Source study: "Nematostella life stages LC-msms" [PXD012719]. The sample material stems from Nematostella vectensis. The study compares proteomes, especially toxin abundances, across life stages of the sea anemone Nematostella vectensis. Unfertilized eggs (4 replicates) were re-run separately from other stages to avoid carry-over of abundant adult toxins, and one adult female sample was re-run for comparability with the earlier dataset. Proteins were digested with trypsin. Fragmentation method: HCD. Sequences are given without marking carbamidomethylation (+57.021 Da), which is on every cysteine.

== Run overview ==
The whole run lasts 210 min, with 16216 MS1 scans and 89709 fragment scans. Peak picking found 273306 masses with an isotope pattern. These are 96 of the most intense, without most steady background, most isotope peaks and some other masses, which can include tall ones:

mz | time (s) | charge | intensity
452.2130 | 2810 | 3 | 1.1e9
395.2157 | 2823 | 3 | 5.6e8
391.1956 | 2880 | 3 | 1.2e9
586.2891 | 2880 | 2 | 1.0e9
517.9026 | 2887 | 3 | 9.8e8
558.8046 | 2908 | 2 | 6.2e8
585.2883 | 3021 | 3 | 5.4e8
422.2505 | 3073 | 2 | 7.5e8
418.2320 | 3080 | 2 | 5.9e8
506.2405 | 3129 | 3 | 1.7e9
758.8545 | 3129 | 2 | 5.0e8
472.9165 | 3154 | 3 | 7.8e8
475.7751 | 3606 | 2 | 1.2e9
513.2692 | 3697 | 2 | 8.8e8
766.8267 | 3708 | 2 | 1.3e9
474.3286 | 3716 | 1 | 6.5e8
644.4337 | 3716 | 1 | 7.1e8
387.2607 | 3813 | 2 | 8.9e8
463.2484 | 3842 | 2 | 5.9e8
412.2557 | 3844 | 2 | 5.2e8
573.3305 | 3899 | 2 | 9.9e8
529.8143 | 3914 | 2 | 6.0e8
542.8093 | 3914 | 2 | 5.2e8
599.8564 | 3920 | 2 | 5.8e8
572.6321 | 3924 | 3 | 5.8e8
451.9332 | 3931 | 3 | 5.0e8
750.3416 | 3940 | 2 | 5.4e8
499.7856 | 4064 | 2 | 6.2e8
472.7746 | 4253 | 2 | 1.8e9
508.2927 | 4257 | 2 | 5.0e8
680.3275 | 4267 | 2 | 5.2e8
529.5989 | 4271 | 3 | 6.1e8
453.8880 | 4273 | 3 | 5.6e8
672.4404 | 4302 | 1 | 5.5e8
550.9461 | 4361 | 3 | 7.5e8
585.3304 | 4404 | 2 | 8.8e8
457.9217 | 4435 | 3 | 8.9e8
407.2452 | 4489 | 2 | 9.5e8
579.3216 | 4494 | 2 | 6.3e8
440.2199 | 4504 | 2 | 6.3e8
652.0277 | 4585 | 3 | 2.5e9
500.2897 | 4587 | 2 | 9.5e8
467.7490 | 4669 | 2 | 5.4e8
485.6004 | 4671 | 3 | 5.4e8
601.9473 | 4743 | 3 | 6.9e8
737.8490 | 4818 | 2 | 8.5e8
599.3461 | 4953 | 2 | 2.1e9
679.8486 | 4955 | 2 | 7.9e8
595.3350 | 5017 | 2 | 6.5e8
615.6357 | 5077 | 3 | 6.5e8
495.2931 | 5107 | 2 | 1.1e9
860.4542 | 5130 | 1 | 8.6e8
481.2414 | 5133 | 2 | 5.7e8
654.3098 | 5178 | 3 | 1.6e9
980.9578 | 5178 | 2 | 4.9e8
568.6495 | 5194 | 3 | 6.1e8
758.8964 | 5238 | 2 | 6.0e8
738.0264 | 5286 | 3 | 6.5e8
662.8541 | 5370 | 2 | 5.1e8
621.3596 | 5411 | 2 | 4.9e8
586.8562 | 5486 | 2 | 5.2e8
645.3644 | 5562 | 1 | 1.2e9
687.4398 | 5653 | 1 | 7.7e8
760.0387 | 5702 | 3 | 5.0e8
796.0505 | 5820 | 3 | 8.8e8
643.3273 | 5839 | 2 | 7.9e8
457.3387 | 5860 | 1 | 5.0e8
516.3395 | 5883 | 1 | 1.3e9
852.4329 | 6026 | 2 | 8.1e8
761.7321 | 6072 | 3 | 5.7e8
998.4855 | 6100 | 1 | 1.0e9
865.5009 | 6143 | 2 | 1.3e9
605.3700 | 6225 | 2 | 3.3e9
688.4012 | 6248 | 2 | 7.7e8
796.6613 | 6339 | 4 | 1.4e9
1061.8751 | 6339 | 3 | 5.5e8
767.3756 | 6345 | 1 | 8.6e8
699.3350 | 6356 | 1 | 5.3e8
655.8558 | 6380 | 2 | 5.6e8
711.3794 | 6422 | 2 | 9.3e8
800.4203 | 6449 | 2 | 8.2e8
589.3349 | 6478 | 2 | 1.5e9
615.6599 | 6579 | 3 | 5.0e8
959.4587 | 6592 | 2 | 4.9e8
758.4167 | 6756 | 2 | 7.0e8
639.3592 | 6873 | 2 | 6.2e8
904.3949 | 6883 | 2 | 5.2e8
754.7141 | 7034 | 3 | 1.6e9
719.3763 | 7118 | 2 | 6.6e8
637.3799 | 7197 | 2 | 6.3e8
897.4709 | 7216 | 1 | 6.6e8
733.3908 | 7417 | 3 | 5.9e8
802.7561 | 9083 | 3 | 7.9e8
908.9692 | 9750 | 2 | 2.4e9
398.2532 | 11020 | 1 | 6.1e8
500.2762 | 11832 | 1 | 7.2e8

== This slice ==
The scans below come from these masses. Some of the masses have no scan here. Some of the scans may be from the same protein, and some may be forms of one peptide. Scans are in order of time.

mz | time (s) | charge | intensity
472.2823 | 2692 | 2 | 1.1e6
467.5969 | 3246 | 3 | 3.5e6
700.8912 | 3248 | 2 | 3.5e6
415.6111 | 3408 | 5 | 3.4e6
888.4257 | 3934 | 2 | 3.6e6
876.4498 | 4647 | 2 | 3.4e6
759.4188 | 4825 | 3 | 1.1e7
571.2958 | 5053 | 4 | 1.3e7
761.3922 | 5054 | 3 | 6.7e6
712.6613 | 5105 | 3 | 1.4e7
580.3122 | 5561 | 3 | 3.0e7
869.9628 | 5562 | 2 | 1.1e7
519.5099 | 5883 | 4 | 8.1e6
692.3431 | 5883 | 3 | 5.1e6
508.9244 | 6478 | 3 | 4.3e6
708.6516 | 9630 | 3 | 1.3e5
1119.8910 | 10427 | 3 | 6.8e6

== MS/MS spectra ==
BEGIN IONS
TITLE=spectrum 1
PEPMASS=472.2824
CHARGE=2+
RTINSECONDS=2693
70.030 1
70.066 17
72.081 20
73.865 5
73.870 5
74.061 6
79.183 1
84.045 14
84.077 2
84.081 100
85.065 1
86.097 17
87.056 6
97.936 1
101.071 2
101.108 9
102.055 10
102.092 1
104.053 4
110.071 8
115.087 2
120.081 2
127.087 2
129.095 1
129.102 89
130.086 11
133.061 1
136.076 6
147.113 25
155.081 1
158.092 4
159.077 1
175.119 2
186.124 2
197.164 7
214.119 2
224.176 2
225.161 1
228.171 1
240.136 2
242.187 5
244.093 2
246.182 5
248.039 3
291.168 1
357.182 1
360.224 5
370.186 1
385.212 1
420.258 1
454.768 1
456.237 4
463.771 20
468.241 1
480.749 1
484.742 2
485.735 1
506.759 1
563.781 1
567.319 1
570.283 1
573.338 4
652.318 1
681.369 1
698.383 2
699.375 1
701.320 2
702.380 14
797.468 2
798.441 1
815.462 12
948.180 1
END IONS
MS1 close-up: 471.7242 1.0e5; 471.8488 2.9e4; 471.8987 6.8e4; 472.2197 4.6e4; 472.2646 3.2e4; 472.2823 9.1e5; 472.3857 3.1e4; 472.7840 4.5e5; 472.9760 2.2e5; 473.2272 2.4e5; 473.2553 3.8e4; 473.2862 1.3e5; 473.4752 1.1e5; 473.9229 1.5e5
Peaks accounted for: [(147.11, "y1"), (246.18, "y2"), (360.22, "y3"), (573.34, "y5"), (702.38, "y6"), (815.46, "y7"), (242.19, "b2"), (698.38, "b6"), (129.10, "y1-H2O"), (130.09, "y1-NH3"), (228.17, "y2-H2O"), (798.44, "y7-NH3"), (224.18, "b2-H2O"), (225.16, "b2-NH3"), (468.24, "b4-NH3"), (567.32, "b5-NH3"), (101.11, "a1"), (463.77, "p-NH3²⁺"), (72.08, "immonium V"), (84.05, "immonium E-H2O"), (84.08, "immonium K-NH3"), (86.10, "immonium L/I"), (87.06, "immonium N"), (102.06, "immonium E")]
Top hit: KLENVNVK
Confidence: firm
Protein: Peptidyl-prolyl cis-trans isomerase (NEMVEDRAFT_v1g215109, A7SNV4)

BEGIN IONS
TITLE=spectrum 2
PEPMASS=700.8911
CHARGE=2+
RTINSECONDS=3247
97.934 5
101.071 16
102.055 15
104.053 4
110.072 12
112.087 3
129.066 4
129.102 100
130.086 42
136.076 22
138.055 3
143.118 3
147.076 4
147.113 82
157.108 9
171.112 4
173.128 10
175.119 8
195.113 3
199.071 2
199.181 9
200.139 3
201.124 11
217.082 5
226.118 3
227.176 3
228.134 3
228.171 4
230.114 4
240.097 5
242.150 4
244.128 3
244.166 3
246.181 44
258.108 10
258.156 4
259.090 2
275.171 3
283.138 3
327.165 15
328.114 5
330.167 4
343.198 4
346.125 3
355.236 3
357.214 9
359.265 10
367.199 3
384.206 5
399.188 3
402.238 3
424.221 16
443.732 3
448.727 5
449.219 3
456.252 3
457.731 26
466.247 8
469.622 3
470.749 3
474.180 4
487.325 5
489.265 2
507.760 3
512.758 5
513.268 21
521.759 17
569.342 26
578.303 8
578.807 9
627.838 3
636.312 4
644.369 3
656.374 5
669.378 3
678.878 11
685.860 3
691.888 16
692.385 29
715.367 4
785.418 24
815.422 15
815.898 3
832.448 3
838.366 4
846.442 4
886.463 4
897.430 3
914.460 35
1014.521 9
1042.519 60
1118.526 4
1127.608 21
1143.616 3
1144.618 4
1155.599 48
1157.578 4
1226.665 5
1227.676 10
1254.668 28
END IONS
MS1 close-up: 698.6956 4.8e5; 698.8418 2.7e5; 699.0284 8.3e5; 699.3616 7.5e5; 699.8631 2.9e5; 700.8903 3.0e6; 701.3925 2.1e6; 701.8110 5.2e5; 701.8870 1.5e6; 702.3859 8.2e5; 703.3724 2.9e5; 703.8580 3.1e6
Peaks accounted for: [(147.11, "y1"), (246.18, "y2"), (359.27, "y3"), (487.33, "y4"), (832.45, "y7"), (1143.62, "y10"), (258.16, "b2"), (456.25, "b4"), (569.34, "b5"), (656.37, "b6"), (785.42, "b7"), (914.46, "b8"), (457.73, "b8²⁺"), (1042.52, "b9"), (521.76, "b9²⁺"), (1155.60, "b10"), (578.30, "b10²⁺"), (1254.67, "b11"), (627.84, "b11²⁺"), (129.10, "y1-H2O"), (130.09, "y1-NH3"), (228.17, "y2-H2O"), (815.42, "y7-NH3"), (1226.67, "y11-H2O"), (384.21, "b7-H2O²⁺"), (897.43, "b8-NH3"), (448.73, "b8-H2O²⁺"), (449.22, "b8-NH3²⁺"), (512.76, "b9-H2O²⁺"), (886.46, "a8"), (1014.52, "a9"), (1127.61, "a10"), (691.89, "p-H2O²⁺"), (692.39, "p-NH3²⁺"), (173.13, "int. IS-CO"), (199.07, "int. SE-H2O"), (201.12, "int. IS"), (217.08, "int. SE"), (230.11, "int. EQ-CO"), (240.10, "int. EQ-H2O"), (242.15, "int. QL"), (258.11, "int. EQ"), (259.09, "int. EE"), (328.11, "int. SEE-H2O"), (330.17, "int. ISE"), (346.13, "int. SEE"), (474.18, "int. SEEQ"), (101.07, "immonium Q"), (102.06, "immonium E"), (112.09, "immonium R-NH3"), (578.81, "b10²⁺ 13C"), (1144.62, "y10 13C")]
Top hit: RTPTISEEQLVK
Confidence: firm
Protein: Dolichyl-diphosphooligosaccharide--protein glycosyltransferase subunit 2 (NEMVEDRAFT_v1g245416, A7SI16)

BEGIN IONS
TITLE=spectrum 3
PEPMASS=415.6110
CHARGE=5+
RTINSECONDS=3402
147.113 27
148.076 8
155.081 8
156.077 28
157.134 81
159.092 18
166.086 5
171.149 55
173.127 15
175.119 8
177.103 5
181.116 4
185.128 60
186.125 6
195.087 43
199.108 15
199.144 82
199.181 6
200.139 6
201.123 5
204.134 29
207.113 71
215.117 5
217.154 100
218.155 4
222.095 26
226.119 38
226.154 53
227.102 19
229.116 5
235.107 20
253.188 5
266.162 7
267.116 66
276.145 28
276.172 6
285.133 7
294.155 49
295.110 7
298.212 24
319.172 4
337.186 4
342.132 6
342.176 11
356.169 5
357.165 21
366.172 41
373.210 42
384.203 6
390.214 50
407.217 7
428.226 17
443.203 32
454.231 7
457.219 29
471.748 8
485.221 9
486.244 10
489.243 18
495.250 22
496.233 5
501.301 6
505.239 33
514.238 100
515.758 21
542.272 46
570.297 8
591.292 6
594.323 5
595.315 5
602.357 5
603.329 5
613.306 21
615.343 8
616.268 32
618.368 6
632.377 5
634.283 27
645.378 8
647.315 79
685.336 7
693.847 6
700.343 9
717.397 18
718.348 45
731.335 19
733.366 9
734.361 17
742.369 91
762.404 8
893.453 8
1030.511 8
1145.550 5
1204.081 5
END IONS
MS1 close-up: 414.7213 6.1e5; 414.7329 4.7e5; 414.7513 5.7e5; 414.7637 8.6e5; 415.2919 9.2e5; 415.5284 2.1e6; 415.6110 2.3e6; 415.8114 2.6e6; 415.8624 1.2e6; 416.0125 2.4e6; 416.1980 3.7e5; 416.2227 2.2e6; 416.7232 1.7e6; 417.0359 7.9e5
Peaks accounted for: [(147.11, "y1"), (373.21, "y3"), (501.30, "y4"), (615.34, "y5"), (893.45, "y7"), (1030.51, "y8"), (515.76, "y8²⁺"), (693.85, "y11²⁺"), (742.37, "y12²⁺"), (495.25, "y12³⁺"), (570.30, "y14³⁺"), (295.11, "b2"), (591.29, "b5"), (685.34, "y11-NH3²⁺"), (733.37, "y12-H2O²⁺"), (267.12, "a2")]
Top hit: MYAPKPQIDHMFNKPEK
Confidence: firm
Protein: Dolichyl-diphosphooligosaccharide--protein glycosyltransferase subunit 2 (NEMVEDRAFT_v1g245416, A7SI16)

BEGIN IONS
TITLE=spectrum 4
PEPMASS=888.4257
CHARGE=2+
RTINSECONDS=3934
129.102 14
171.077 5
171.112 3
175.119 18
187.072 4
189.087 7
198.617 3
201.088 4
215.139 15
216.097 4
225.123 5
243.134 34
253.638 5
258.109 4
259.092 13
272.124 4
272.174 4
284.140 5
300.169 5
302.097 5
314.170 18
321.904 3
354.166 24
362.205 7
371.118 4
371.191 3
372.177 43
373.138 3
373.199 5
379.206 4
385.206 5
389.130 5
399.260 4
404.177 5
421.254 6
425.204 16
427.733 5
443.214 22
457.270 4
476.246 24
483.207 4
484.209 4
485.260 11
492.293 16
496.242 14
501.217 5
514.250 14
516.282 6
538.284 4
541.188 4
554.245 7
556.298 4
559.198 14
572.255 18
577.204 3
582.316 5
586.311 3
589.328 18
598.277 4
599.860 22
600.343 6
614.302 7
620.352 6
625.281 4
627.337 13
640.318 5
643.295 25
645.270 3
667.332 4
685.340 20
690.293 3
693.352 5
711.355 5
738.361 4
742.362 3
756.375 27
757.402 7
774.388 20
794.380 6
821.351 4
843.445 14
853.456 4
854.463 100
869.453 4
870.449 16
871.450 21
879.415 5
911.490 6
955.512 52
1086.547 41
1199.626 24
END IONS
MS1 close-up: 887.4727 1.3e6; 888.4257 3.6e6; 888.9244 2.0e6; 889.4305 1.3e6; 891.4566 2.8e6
Peaks accounted for: [(175.12, "y1"), (421.25, "y3"), (492.29, "y4"), (620.35, "y5"), (757.40, "y6"), (854.46, "y7"), (955.51, "y8"), (1086.55, "y9"), (1199.63, "y10"), (693.35, "y12²⁺"), (794.38, "y14²⁺"), (189.09, "b2"), (577.20, "b6"), (690.29, "b7"), (742.36, "y13-NH3²⁺"), (171.08, "b2-H2O"), (258.11, "b3-H2O"), (373.14, "b4-H2O"), (559.20, "b6-H2O"), (879.42, "p-H2O²⁺"), (302.10, "int. DGE"), (389.13, "int. SDGE")]
Top hit: STSDGELMTPHQAFVR
Confidence: firm
Protein: Dolichyl-diphosphooligosaccharide--protein glycosyltransferase subunit 2 (NEMVEDRAFT_v1g245416, A7SI16)

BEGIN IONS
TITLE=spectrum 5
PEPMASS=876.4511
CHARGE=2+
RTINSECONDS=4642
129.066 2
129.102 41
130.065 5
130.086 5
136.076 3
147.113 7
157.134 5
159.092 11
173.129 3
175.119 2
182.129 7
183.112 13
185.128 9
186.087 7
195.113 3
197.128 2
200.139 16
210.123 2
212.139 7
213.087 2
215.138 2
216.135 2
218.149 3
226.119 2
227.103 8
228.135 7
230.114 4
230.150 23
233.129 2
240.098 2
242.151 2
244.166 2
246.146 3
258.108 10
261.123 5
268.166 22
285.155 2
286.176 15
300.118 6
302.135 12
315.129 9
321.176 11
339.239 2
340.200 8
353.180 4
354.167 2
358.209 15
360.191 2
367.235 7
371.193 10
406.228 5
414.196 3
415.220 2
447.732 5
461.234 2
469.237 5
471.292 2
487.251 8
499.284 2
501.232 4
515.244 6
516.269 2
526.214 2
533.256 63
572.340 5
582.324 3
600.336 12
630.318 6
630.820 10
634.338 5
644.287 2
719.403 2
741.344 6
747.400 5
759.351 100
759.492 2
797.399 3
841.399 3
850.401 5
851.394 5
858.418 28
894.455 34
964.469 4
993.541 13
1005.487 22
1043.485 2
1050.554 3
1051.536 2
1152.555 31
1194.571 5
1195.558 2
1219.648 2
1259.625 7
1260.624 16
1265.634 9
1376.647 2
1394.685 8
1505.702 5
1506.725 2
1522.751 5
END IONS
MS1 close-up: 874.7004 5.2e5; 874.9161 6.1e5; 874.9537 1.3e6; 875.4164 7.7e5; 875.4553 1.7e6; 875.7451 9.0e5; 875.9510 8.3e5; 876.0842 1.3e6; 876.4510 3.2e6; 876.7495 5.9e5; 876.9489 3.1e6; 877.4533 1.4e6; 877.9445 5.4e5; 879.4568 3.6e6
Peaks accounted for: [(147.11, "y1"), (321.18, "y3"), (533.26, "y5"), (759.35, "y7"), (858.42, "y8"), (1005.49, "y9"), (1152.56, "y10"), (1265.63, "y11"), (1394.69, "y12"), (1522.75, "y13"), (230.15, "b2"), (358.21, "b3"), (487.25, "b4"), (600.34, "b5"), (747.40, "b6"), (447.73, "b7²⁺"), (993.54, "b8"), (1219.65, "b10"), (129.10, "y1-H2O"), (130.09, "y1-NH3"), (216.14, "y2-H2O"), (515.24, "y5-H2O"), (644.29, "y6-H2O"), (741.34, "y7-H2O"), (841.40, "y8-NH3"), (1505.70, "y13-NH3"), (212.14, "b2-H2O"), (340.20, "b3-H2O"), (469.24, "b4-H2O"), (582.32, "b5-H2O"), (572.34, "a5"), (719.40, "a6"), (197.13, "int. VP"), (213.09, "int. PD"), (227.10, "int. PE"), (230.11, "int. QE-CO"), (240.10, "int. QE-H2O"), (258.11, "int. QE"), (300.12, "int. PDS"), (353.18, "int. QEI-H2O"), (371.19, "int. QEI"), (499.28, "int. KQEI"), (526.21, "int. PEPDS")]
Top hit: TKQEIFFVPEPDSSK
Confidence: good
Protein: Dolichyl-diphosphooligosaccharide--protein glycosyltransferase subunit 2 (NEMVEDRAFT_v1g245416, A7SI16)

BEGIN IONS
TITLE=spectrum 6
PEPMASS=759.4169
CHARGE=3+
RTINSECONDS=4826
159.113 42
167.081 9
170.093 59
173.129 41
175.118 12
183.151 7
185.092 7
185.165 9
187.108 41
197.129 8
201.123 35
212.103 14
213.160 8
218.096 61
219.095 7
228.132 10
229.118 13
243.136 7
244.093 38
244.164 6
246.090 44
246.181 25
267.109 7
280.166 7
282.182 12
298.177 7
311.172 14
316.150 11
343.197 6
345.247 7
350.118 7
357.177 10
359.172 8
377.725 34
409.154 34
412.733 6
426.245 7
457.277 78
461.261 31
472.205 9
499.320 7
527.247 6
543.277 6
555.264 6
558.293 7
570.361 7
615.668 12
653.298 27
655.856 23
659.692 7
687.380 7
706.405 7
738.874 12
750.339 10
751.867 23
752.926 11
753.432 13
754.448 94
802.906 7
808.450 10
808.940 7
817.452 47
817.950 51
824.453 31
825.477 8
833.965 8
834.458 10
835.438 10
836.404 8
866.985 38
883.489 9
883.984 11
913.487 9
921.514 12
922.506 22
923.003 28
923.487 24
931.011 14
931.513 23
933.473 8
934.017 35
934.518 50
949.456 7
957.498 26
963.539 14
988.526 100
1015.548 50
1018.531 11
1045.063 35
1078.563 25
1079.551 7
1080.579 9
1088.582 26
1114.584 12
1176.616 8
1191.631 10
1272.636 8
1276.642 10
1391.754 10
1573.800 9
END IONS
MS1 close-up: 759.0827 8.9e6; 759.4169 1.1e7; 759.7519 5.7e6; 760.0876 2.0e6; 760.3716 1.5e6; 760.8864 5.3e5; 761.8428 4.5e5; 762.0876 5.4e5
Peaks accounted for: [(246.18, "y2"), (345.25, "y3"), (173.13, "y3²⁺"), (706.41, "y6"), (835.44, "y7"), (963.54, "y8"), (1078.56, "y9"), (1191.63, "y10"), (1391.75, "y12"), (752.93, "y13²⁺"), (817.45, "y14²⁺"), (866.99, "y15²⁺"), (931.01, "y16²⁺"), (988.53, "y17²⁺"), (1045.06, "y18²⁺"), (1088.58, "y19²⁺"), (187.11, "b2"), (543.28, "b5"), (1015.55, "b18²⁺"), (687.38, "y12-H2O²⁺"), (808.45, "y14-H2O²⁺"), (808.94, "y14-NH3²⁺"), (922.51, "y16-NH3²⁺"), (282.18, "b3-H2O"), (957.50, "b17-NH3²⁺"), (159.11, "a2"), (316.15, "int. SID"), (357.18, "int. IDQ"), (472.21, "int. DQVE"), (753.43, "y13²⁺ 13C"), (817.95, "y14²⁺ 13C"), (923.00, "y16-NH3²⁺ 13C"), (931.51, "y16²⁺ 13C")]
Top hit: VSIDQVELSIIDKEHSHVVK with an M+1 precursor
Confidence: firm
Protein: Dolichyl-diphosphooligosaccharide--protein glycosyltransferase subunit 2 (NEMVEDRAFT_v1g245416, A7SI16)

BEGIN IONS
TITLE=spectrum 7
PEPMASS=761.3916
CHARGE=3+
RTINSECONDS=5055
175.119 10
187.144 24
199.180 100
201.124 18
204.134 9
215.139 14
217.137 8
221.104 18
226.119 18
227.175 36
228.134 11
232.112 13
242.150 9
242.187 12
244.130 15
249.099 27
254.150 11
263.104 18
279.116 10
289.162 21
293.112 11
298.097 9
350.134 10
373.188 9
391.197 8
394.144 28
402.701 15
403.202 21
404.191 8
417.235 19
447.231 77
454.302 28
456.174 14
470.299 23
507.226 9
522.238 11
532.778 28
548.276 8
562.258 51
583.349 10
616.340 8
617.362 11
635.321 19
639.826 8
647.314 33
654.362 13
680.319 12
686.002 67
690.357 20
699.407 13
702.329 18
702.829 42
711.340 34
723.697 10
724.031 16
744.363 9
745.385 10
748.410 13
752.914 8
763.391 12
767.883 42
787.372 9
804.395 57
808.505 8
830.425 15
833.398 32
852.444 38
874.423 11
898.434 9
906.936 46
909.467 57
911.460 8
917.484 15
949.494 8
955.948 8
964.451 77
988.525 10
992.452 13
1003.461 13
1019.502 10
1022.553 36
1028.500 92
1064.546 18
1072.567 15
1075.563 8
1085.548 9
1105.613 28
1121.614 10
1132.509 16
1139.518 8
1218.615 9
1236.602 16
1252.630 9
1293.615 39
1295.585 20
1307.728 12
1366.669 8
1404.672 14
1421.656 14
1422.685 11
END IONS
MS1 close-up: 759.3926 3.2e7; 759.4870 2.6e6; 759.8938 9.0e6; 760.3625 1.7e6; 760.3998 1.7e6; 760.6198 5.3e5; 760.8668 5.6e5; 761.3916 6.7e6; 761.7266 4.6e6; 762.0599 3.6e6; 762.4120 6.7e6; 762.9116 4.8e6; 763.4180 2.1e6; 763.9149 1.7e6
Peaks accounted for: [(175.12, "y1"), (289.16, "y3"), (447.23, "y5"), (562.26, "y6"), (690.36, "y7"), (804.40, "y8"), (402.70, "y8²⁺"), (917.48, "y9"), (1064.55, "y10"), (532.78, "y10²⁺"), (1236.60, "y12"), (1293.62, "y13"), (647.31, "y13²⁺"), (711.34, "y14²⁺"), (767.88, "y15²⁺"), (833.40, "y16²⁺"), (906.94, "y17²⁺"), (964.45, "y18²⁺"), (1028.50, "y19²⁺"), (686.00, "y19³⁺"), (723.70, "y20³⁺"), (227.18, "b2"), (470.30, "b4"), (617.36, "b5"), (748.41, "b6"), (1218.62, "b11"), (373.19, "y4-NH3"), (787.37, "y8-NH3"), (702.33, "y14-H2O²⁺"), (702.83, "y14-NH3²⁺"), (898.43, "y17-NH3²⁺"), (955.95, "y18-NH3²⁺"), (1019.50, "y19-H2O²⁺"), (852.44, "b15-NH3²⁺"), (909.47, "b16-H2O²⁺"), (199.18, "a2"), (228.13, "int. IN"), (242.15, "int. IQ"), (242.19, "int. IK"), (244.13, "int. KD"), (263.10, "int. DF"), (279.12, "int. FM"), (391.20, "int. KDF"), (394.14, "int. DFM"), (507.23, "int. DFMI"), (522.24, "int. KDFM"), (724.03, "y20³⁺ 13C")]
Top hit: IIKDFMIQGGDFINKDGTGGR
Confidence: firm
Protein: Peptidyl-prolyl cis-trans isomerase (NEMVEDRAFT_v1g215109, A7SNV4)

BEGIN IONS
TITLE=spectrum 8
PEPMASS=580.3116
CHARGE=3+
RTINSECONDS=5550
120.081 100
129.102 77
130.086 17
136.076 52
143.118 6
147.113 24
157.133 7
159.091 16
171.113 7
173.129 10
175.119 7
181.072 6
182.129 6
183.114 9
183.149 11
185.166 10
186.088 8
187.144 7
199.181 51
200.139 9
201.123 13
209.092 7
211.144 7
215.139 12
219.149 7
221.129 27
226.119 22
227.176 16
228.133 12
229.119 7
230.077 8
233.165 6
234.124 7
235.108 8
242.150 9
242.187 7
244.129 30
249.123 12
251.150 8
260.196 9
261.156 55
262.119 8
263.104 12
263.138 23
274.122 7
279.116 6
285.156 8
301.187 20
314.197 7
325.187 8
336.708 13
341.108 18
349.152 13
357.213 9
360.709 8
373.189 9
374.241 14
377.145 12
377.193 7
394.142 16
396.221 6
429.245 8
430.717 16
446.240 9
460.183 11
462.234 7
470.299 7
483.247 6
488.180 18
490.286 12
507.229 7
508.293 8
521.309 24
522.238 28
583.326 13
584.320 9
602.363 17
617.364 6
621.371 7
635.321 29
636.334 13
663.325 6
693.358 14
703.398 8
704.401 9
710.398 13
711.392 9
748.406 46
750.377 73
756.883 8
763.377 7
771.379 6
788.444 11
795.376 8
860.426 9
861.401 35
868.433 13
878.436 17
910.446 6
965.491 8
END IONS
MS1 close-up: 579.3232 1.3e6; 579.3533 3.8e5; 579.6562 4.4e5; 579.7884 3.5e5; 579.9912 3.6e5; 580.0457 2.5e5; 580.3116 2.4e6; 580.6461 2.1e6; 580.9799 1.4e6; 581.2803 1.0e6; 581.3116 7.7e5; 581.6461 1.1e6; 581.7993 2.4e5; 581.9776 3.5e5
Against scan 7, the neutral mass is about 543.24 Da lighter. Recurring here: scan 7's b2, b4, b5 and b6. Shifted by that mass: that scan's y7 to 147.11 (y1 here), y8 to 261.16 (y2 here), y9 to 374.24 (y3 here), y10 to 521.31 (y4 here), y12 to 693.36 (y6 here).
Peaks accounted for: [(147.11, "y1"), (261.16, "y2"), (374.24, "y3"), (521.31, "y4"), (636.33, "y5"), (693.36, "y6"), (750.38, "y7"), (878.44, "y8"), (635.32, "y11²⁺"), (756.88, "y13²⁺"), (227.18, "b2"), (470.30, "b4"), (617.36, "b5"), (748.41, "b6"), (129.10, "y1-H2O"), (130.09, "y1-NH3"), (244.13, "y2-NH3"), (357.21, "y3-NH3"), (860.43, "y8-H2O"), (861.40, "y8-NH3"), (430.72, "y8-H2O²⁺"), (199.18, "a2"), (186.09, "int. QG"), (200.14, "int. IN-CO"), (228.13, "int. IN"), (230.08, "int. GGD"), (235.11, "int. DF-CO"), (242.15, "int. IQ"), (242.19, "int. IK"), (263.10, "int. DF"), (279.12, "int. FM"), (373.19, "int. MIQ"), (377.15, "int. GGDF"), (394.14, "int. DFM"), (507.23, "int. DFMI"), (522.24, "int. KDFM"), (120.08, "immonium F")]
Top hit: IIKDFMIQGGDFINK
Confidence: firm
Protein: Peptidyl-prolyl cis-trans isomerase (NEMVEDRAFT_v1g215109, A7SNV4)

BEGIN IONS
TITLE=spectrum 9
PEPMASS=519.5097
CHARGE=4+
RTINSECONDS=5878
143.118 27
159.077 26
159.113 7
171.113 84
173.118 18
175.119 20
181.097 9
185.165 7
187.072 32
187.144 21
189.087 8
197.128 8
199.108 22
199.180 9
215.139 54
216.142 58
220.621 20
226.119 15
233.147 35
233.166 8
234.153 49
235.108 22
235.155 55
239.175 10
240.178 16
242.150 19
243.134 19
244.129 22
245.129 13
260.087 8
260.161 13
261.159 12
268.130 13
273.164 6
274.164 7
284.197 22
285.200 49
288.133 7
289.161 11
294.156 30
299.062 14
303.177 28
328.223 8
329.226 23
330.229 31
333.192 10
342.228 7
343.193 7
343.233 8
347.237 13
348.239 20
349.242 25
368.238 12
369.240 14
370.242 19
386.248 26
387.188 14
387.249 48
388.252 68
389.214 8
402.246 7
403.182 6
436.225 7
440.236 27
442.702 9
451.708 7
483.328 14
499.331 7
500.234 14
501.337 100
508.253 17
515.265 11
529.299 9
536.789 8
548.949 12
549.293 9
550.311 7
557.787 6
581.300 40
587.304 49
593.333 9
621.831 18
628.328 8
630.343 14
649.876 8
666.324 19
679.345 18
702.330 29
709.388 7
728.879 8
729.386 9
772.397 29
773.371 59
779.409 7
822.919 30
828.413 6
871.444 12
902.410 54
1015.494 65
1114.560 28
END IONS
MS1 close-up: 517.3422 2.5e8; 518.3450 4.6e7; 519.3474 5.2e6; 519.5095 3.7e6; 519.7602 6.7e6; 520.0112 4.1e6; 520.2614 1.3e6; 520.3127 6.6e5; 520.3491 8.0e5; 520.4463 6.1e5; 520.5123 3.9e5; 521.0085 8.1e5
Peaks accounted for: [(175.12, "y1"), (303.18, "y2"), (440.24, "y3"), (220.62, "y3²⁺"), (587.30, "y4"), (294.16, "y4²⁺"), (702.33, "y5"), (773.37, "y6"), (387.19, "y6²⁺"), (902.41, "y7"), (451.71, "y7²⁺"), (1015.49, "y8"), (508.25, "y8²⁺"), (1114.56, "y9"), (557.79, "y9²⁺"), (621.83, "y10²⁺"), (679.35, "y11²⁺"), (728.88, "y12²⁺"), (772.40, "y13²⁺"), (515.27, "y13³⁺"), (822.92, "y14²⁺"), (548.95, "y14³⁺"), (871.44, "y15²⁺"), (581.30, "y15³⁺"), (436.23, "y15⁴⁺"), (187.07, "b2"), (442.70, "y7-H2O²⁺"), (159.08, "a2"), (403.18, "int. TSVD"), (500.23, "int. PTSVD"), (628.33, "int. PTSVDK"), (729.39, "y12²⁺ 13C")]
Top hit: ADFPTSVDKVLEADFHQR
Confidence: firm
Protein: Dolichyl-diphosphooligosaccharide--protein glycosyltransferase subunit 2 (NEMVEDRAFT_v1g245416, A7SI16)

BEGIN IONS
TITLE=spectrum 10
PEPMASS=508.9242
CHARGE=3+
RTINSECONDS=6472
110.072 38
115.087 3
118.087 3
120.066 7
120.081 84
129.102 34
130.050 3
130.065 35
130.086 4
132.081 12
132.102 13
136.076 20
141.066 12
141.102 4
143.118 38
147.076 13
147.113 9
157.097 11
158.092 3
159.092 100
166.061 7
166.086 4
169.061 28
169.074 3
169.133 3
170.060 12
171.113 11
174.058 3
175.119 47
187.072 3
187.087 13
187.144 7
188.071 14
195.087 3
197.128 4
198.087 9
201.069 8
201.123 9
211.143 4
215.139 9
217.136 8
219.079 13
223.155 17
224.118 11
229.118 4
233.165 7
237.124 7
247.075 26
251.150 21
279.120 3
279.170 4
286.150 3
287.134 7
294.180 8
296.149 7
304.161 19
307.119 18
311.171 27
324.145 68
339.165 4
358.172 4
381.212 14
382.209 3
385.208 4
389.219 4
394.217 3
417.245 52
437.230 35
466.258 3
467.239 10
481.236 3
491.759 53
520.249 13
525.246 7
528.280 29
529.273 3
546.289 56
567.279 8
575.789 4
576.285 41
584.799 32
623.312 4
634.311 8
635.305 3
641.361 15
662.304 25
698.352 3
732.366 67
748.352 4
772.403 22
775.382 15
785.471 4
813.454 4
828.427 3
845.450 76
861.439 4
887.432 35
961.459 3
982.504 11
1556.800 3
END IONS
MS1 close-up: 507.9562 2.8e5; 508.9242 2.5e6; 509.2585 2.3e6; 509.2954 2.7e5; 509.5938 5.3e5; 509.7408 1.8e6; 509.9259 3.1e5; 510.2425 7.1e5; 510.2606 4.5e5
Peaks accounted for: [(175.12, "y1"), (304.16, "y2"), (417.25, "y3"), (546.29, "y4"), (732.37, "y5"), (845.45, "y6"), (982.50, "y7"), (491.76, "y7²⁺"), (584.80, "y8²⁺"), (187.07, "b2"), (158.09, "y1-NH3"), (286.15, "y2-H2O"), (287.13, "y2-NH3"), (528.28, "y4-H2O"), (358.17, "y5-NH3²⁺"), (828.43, "y6-NH3"), (575.79, "y8-H2O²⁺"), (576.29, "y8-NH3²⁺"), (169.06, "b2-H2O"), (339.17, "b4-H2O"), (525.25, "b5-H2O"), (662.30, "b6-H2O"), (775.38, "b7-H2O"), (961.46, "b8-H2O"), (481.24, "b8-H2O²⁺"), (143.12, "int. GL-CO"), (171.11, "int. GL"), (223.16, "int. HL-CO"), (251.15, "int. HL"), (296.15, "int. WH-CO"), (324.15, "int. WH"), (437.23, "int. LWH"), (623.31, "int. WHLW"), (110.07, "immonium H"), (159.09, "immonium W")]
Top hit: EGGLWHLWELER
Confidence: firm
Protein: PLL-like beta propeller domain-containing protein (NEMVEDRAFT_v1g119730, A7SIL6)

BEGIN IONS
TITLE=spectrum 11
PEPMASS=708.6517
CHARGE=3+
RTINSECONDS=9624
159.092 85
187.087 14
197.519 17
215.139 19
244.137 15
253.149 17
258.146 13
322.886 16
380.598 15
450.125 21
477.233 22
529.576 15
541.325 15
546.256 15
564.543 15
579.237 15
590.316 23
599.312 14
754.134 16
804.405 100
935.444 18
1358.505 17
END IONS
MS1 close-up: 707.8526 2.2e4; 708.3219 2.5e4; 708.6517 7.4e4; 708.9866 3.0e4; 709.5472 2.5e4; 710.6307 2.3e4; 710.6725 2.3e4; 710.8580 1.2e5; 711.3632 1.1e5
Peaks accounted for: [(477.23, "y5"), (590.32, "y6"), (804.41, "y8"), (935.44, "y9"), (258.15, "y2-H2O"), (187.09, "y4-NH3²⁺"), (215.14, "int. TI"), (159.09, "immonium W")]
Top hit: EGGWDTIQDWMDVLSGGEK with an M+1 precursor
Confidence: tentative
Protein: ABC transporter domain-containing protein (NEMVEDRAFT_v1g246933, A7SRG2), if the peptide is right

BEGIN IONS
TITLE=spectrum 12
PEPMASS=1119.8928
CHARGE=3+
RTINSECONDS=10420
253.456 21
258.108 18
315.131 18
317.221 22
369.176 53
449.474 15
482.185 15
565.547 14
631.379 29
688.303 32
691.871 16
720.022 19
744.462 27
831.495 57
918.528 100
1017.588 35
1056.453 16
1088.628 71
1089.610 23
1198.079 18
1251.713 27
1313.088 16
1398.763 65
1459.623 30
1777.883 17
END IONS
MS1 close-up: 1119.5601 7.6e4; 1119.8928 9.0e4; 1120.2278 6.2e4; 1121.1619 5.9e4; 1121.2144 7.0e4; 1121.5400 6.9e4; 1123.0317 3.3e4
Peaks accounted for: [(317.22, "y3"), (631.38, "y6"), (744.46, "y7"), (831.50, "y8"), (918.53, "y9"), (1017.59, "y10"), (1088.63, "y11"), (1251.71, "y12"), (1398.76, "y13"), (688.30, "b6"), (1459.62, "b14"), (1056.45, "b10-H2O"), (258.11, "int. EQ"), (315.13, "int. QEG")]
Top hit: DAEQMLADSIQEGAPTSTIFYAVSSLSNLGLK with an M+1 precursor
Confidence: good
Protein: Dolichyl-diphosphooligosaccharide--protein glycosyltransferase subunit 2 (NEMVEDRAFT_v1g245416, A7SI16)

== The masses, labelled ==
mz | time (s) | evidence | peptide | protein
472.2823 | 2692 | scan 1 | KLENVNVK | Peptidyl-prolyl cis-trans isomerase (A7SNV4)
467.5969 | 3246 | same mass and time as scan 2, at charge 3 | RTPTISEEQLVK | Dolichyl-diphosphooligosaccharide--protein glycosyltransferase subunit 2 (A7SI16)
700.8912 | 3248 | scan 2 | RTPTISEEQLVK | Dolichyl-diphosphooligosaccharide--protein glycosyltransferase subunit 2 (A7SI16)
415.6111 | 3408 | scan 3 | MYAPKPQIDHMFNKPEK | Dolichyl-diphosphooligosaccharide--protein glycosyltransferase subunit 2 (A7SI16)
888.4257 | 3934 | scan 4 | STSDGELMTPHQAFVR | Dolichyl-diphosphooligosaccharide--protein glycosyltransferase subunit 2 (A7SI16)
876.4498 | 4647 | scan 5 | TKQEIFFVPEPDSSK | Dolichyl-diphosphooligosaccharide--protein glycosyltransferase subunit 2 (A7SI16)
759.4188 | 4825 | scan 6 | VSIDQVELSIIDKEHSHVVK with an M+1 precursor | Dolichyl-diphosphooligosaccharide--protein glycosyltransferase subunit 2 (A7SI16)
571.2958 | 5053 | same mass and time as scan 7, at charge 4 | IIKDFMIQGGDFINKDGTGGR | Peptidyl-prolyl cis-trans isomerase (A7SNV4)
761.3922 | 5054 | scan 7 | IIKDFMIQGGDFINKDGTGGR | Peptidyl-prolyl cis-trans isomerase (A7SNV4)
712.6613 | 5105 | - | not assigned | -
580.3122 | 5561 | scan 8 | IIKDFMIQGGDFINK | Peptidyl-prolyl cis-trans isomerase (A7SNV4)
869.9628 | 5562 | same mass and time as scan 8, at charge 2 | IIKDFMIQGGDFINK | Peptidyl-prolyl cis-trans isomerase (A7SNV4)
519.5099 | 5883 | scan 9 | ADFPTSVDKVLEADFHQR | Dolichyl-diphosphooligosaccharide--protein glycosyltransferase subunit 2 (A7SI16)
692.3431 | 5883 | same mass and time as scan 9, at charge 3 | ADFPTSVDKVLEADFHQR | Dolichyl-diphosphooligosaccharide--protein glycosyltransferase subunit 2 (A7SI16)
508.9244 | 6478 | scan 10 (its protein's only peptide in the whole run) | EGGLWHLWELER | PLL-like beta propeller domain-containing protein (A7SIL6) (rests on one peptide)
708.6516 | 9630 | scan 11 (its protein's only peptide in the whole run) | EGGWDTIQDWMDVLSGGEK with an M+1 precursor (uncertain) | ABC transporter domain-containing protein (A7SRG2), if the peptide is right (rests on one peptide)
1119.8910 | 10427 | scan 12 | DAEQMLADSIQEGAPTSTIFYAVSSLSNLGLK with an M+1 precursor | Dolichyl-diphosphooligosaccharide--protein glycosyltransferase subunit 2 (A7SI16)

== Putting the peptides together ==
- Scans 1, 7 and 8: 3 peptides of Peptidyl-prolyl cis-trans isomerase (NEMVEDRAFT_v1g215109, A7SNV4). These scans cover residues 88-108 and 173-180 of its 207 residues.
- Scans 2, 3, 4, 5, 6, 9 and 12: 7 peptides of Dolichyl-diphosphooligosaccharide--protein glycosyltransferase subunit 2 (NEMVEDRAFT_v1g245416, A7SI16). These scans cover residues 105-136, 223-234, 393-412, 416-433, 442-457, 463-477 and 540-556 of its 652 residues.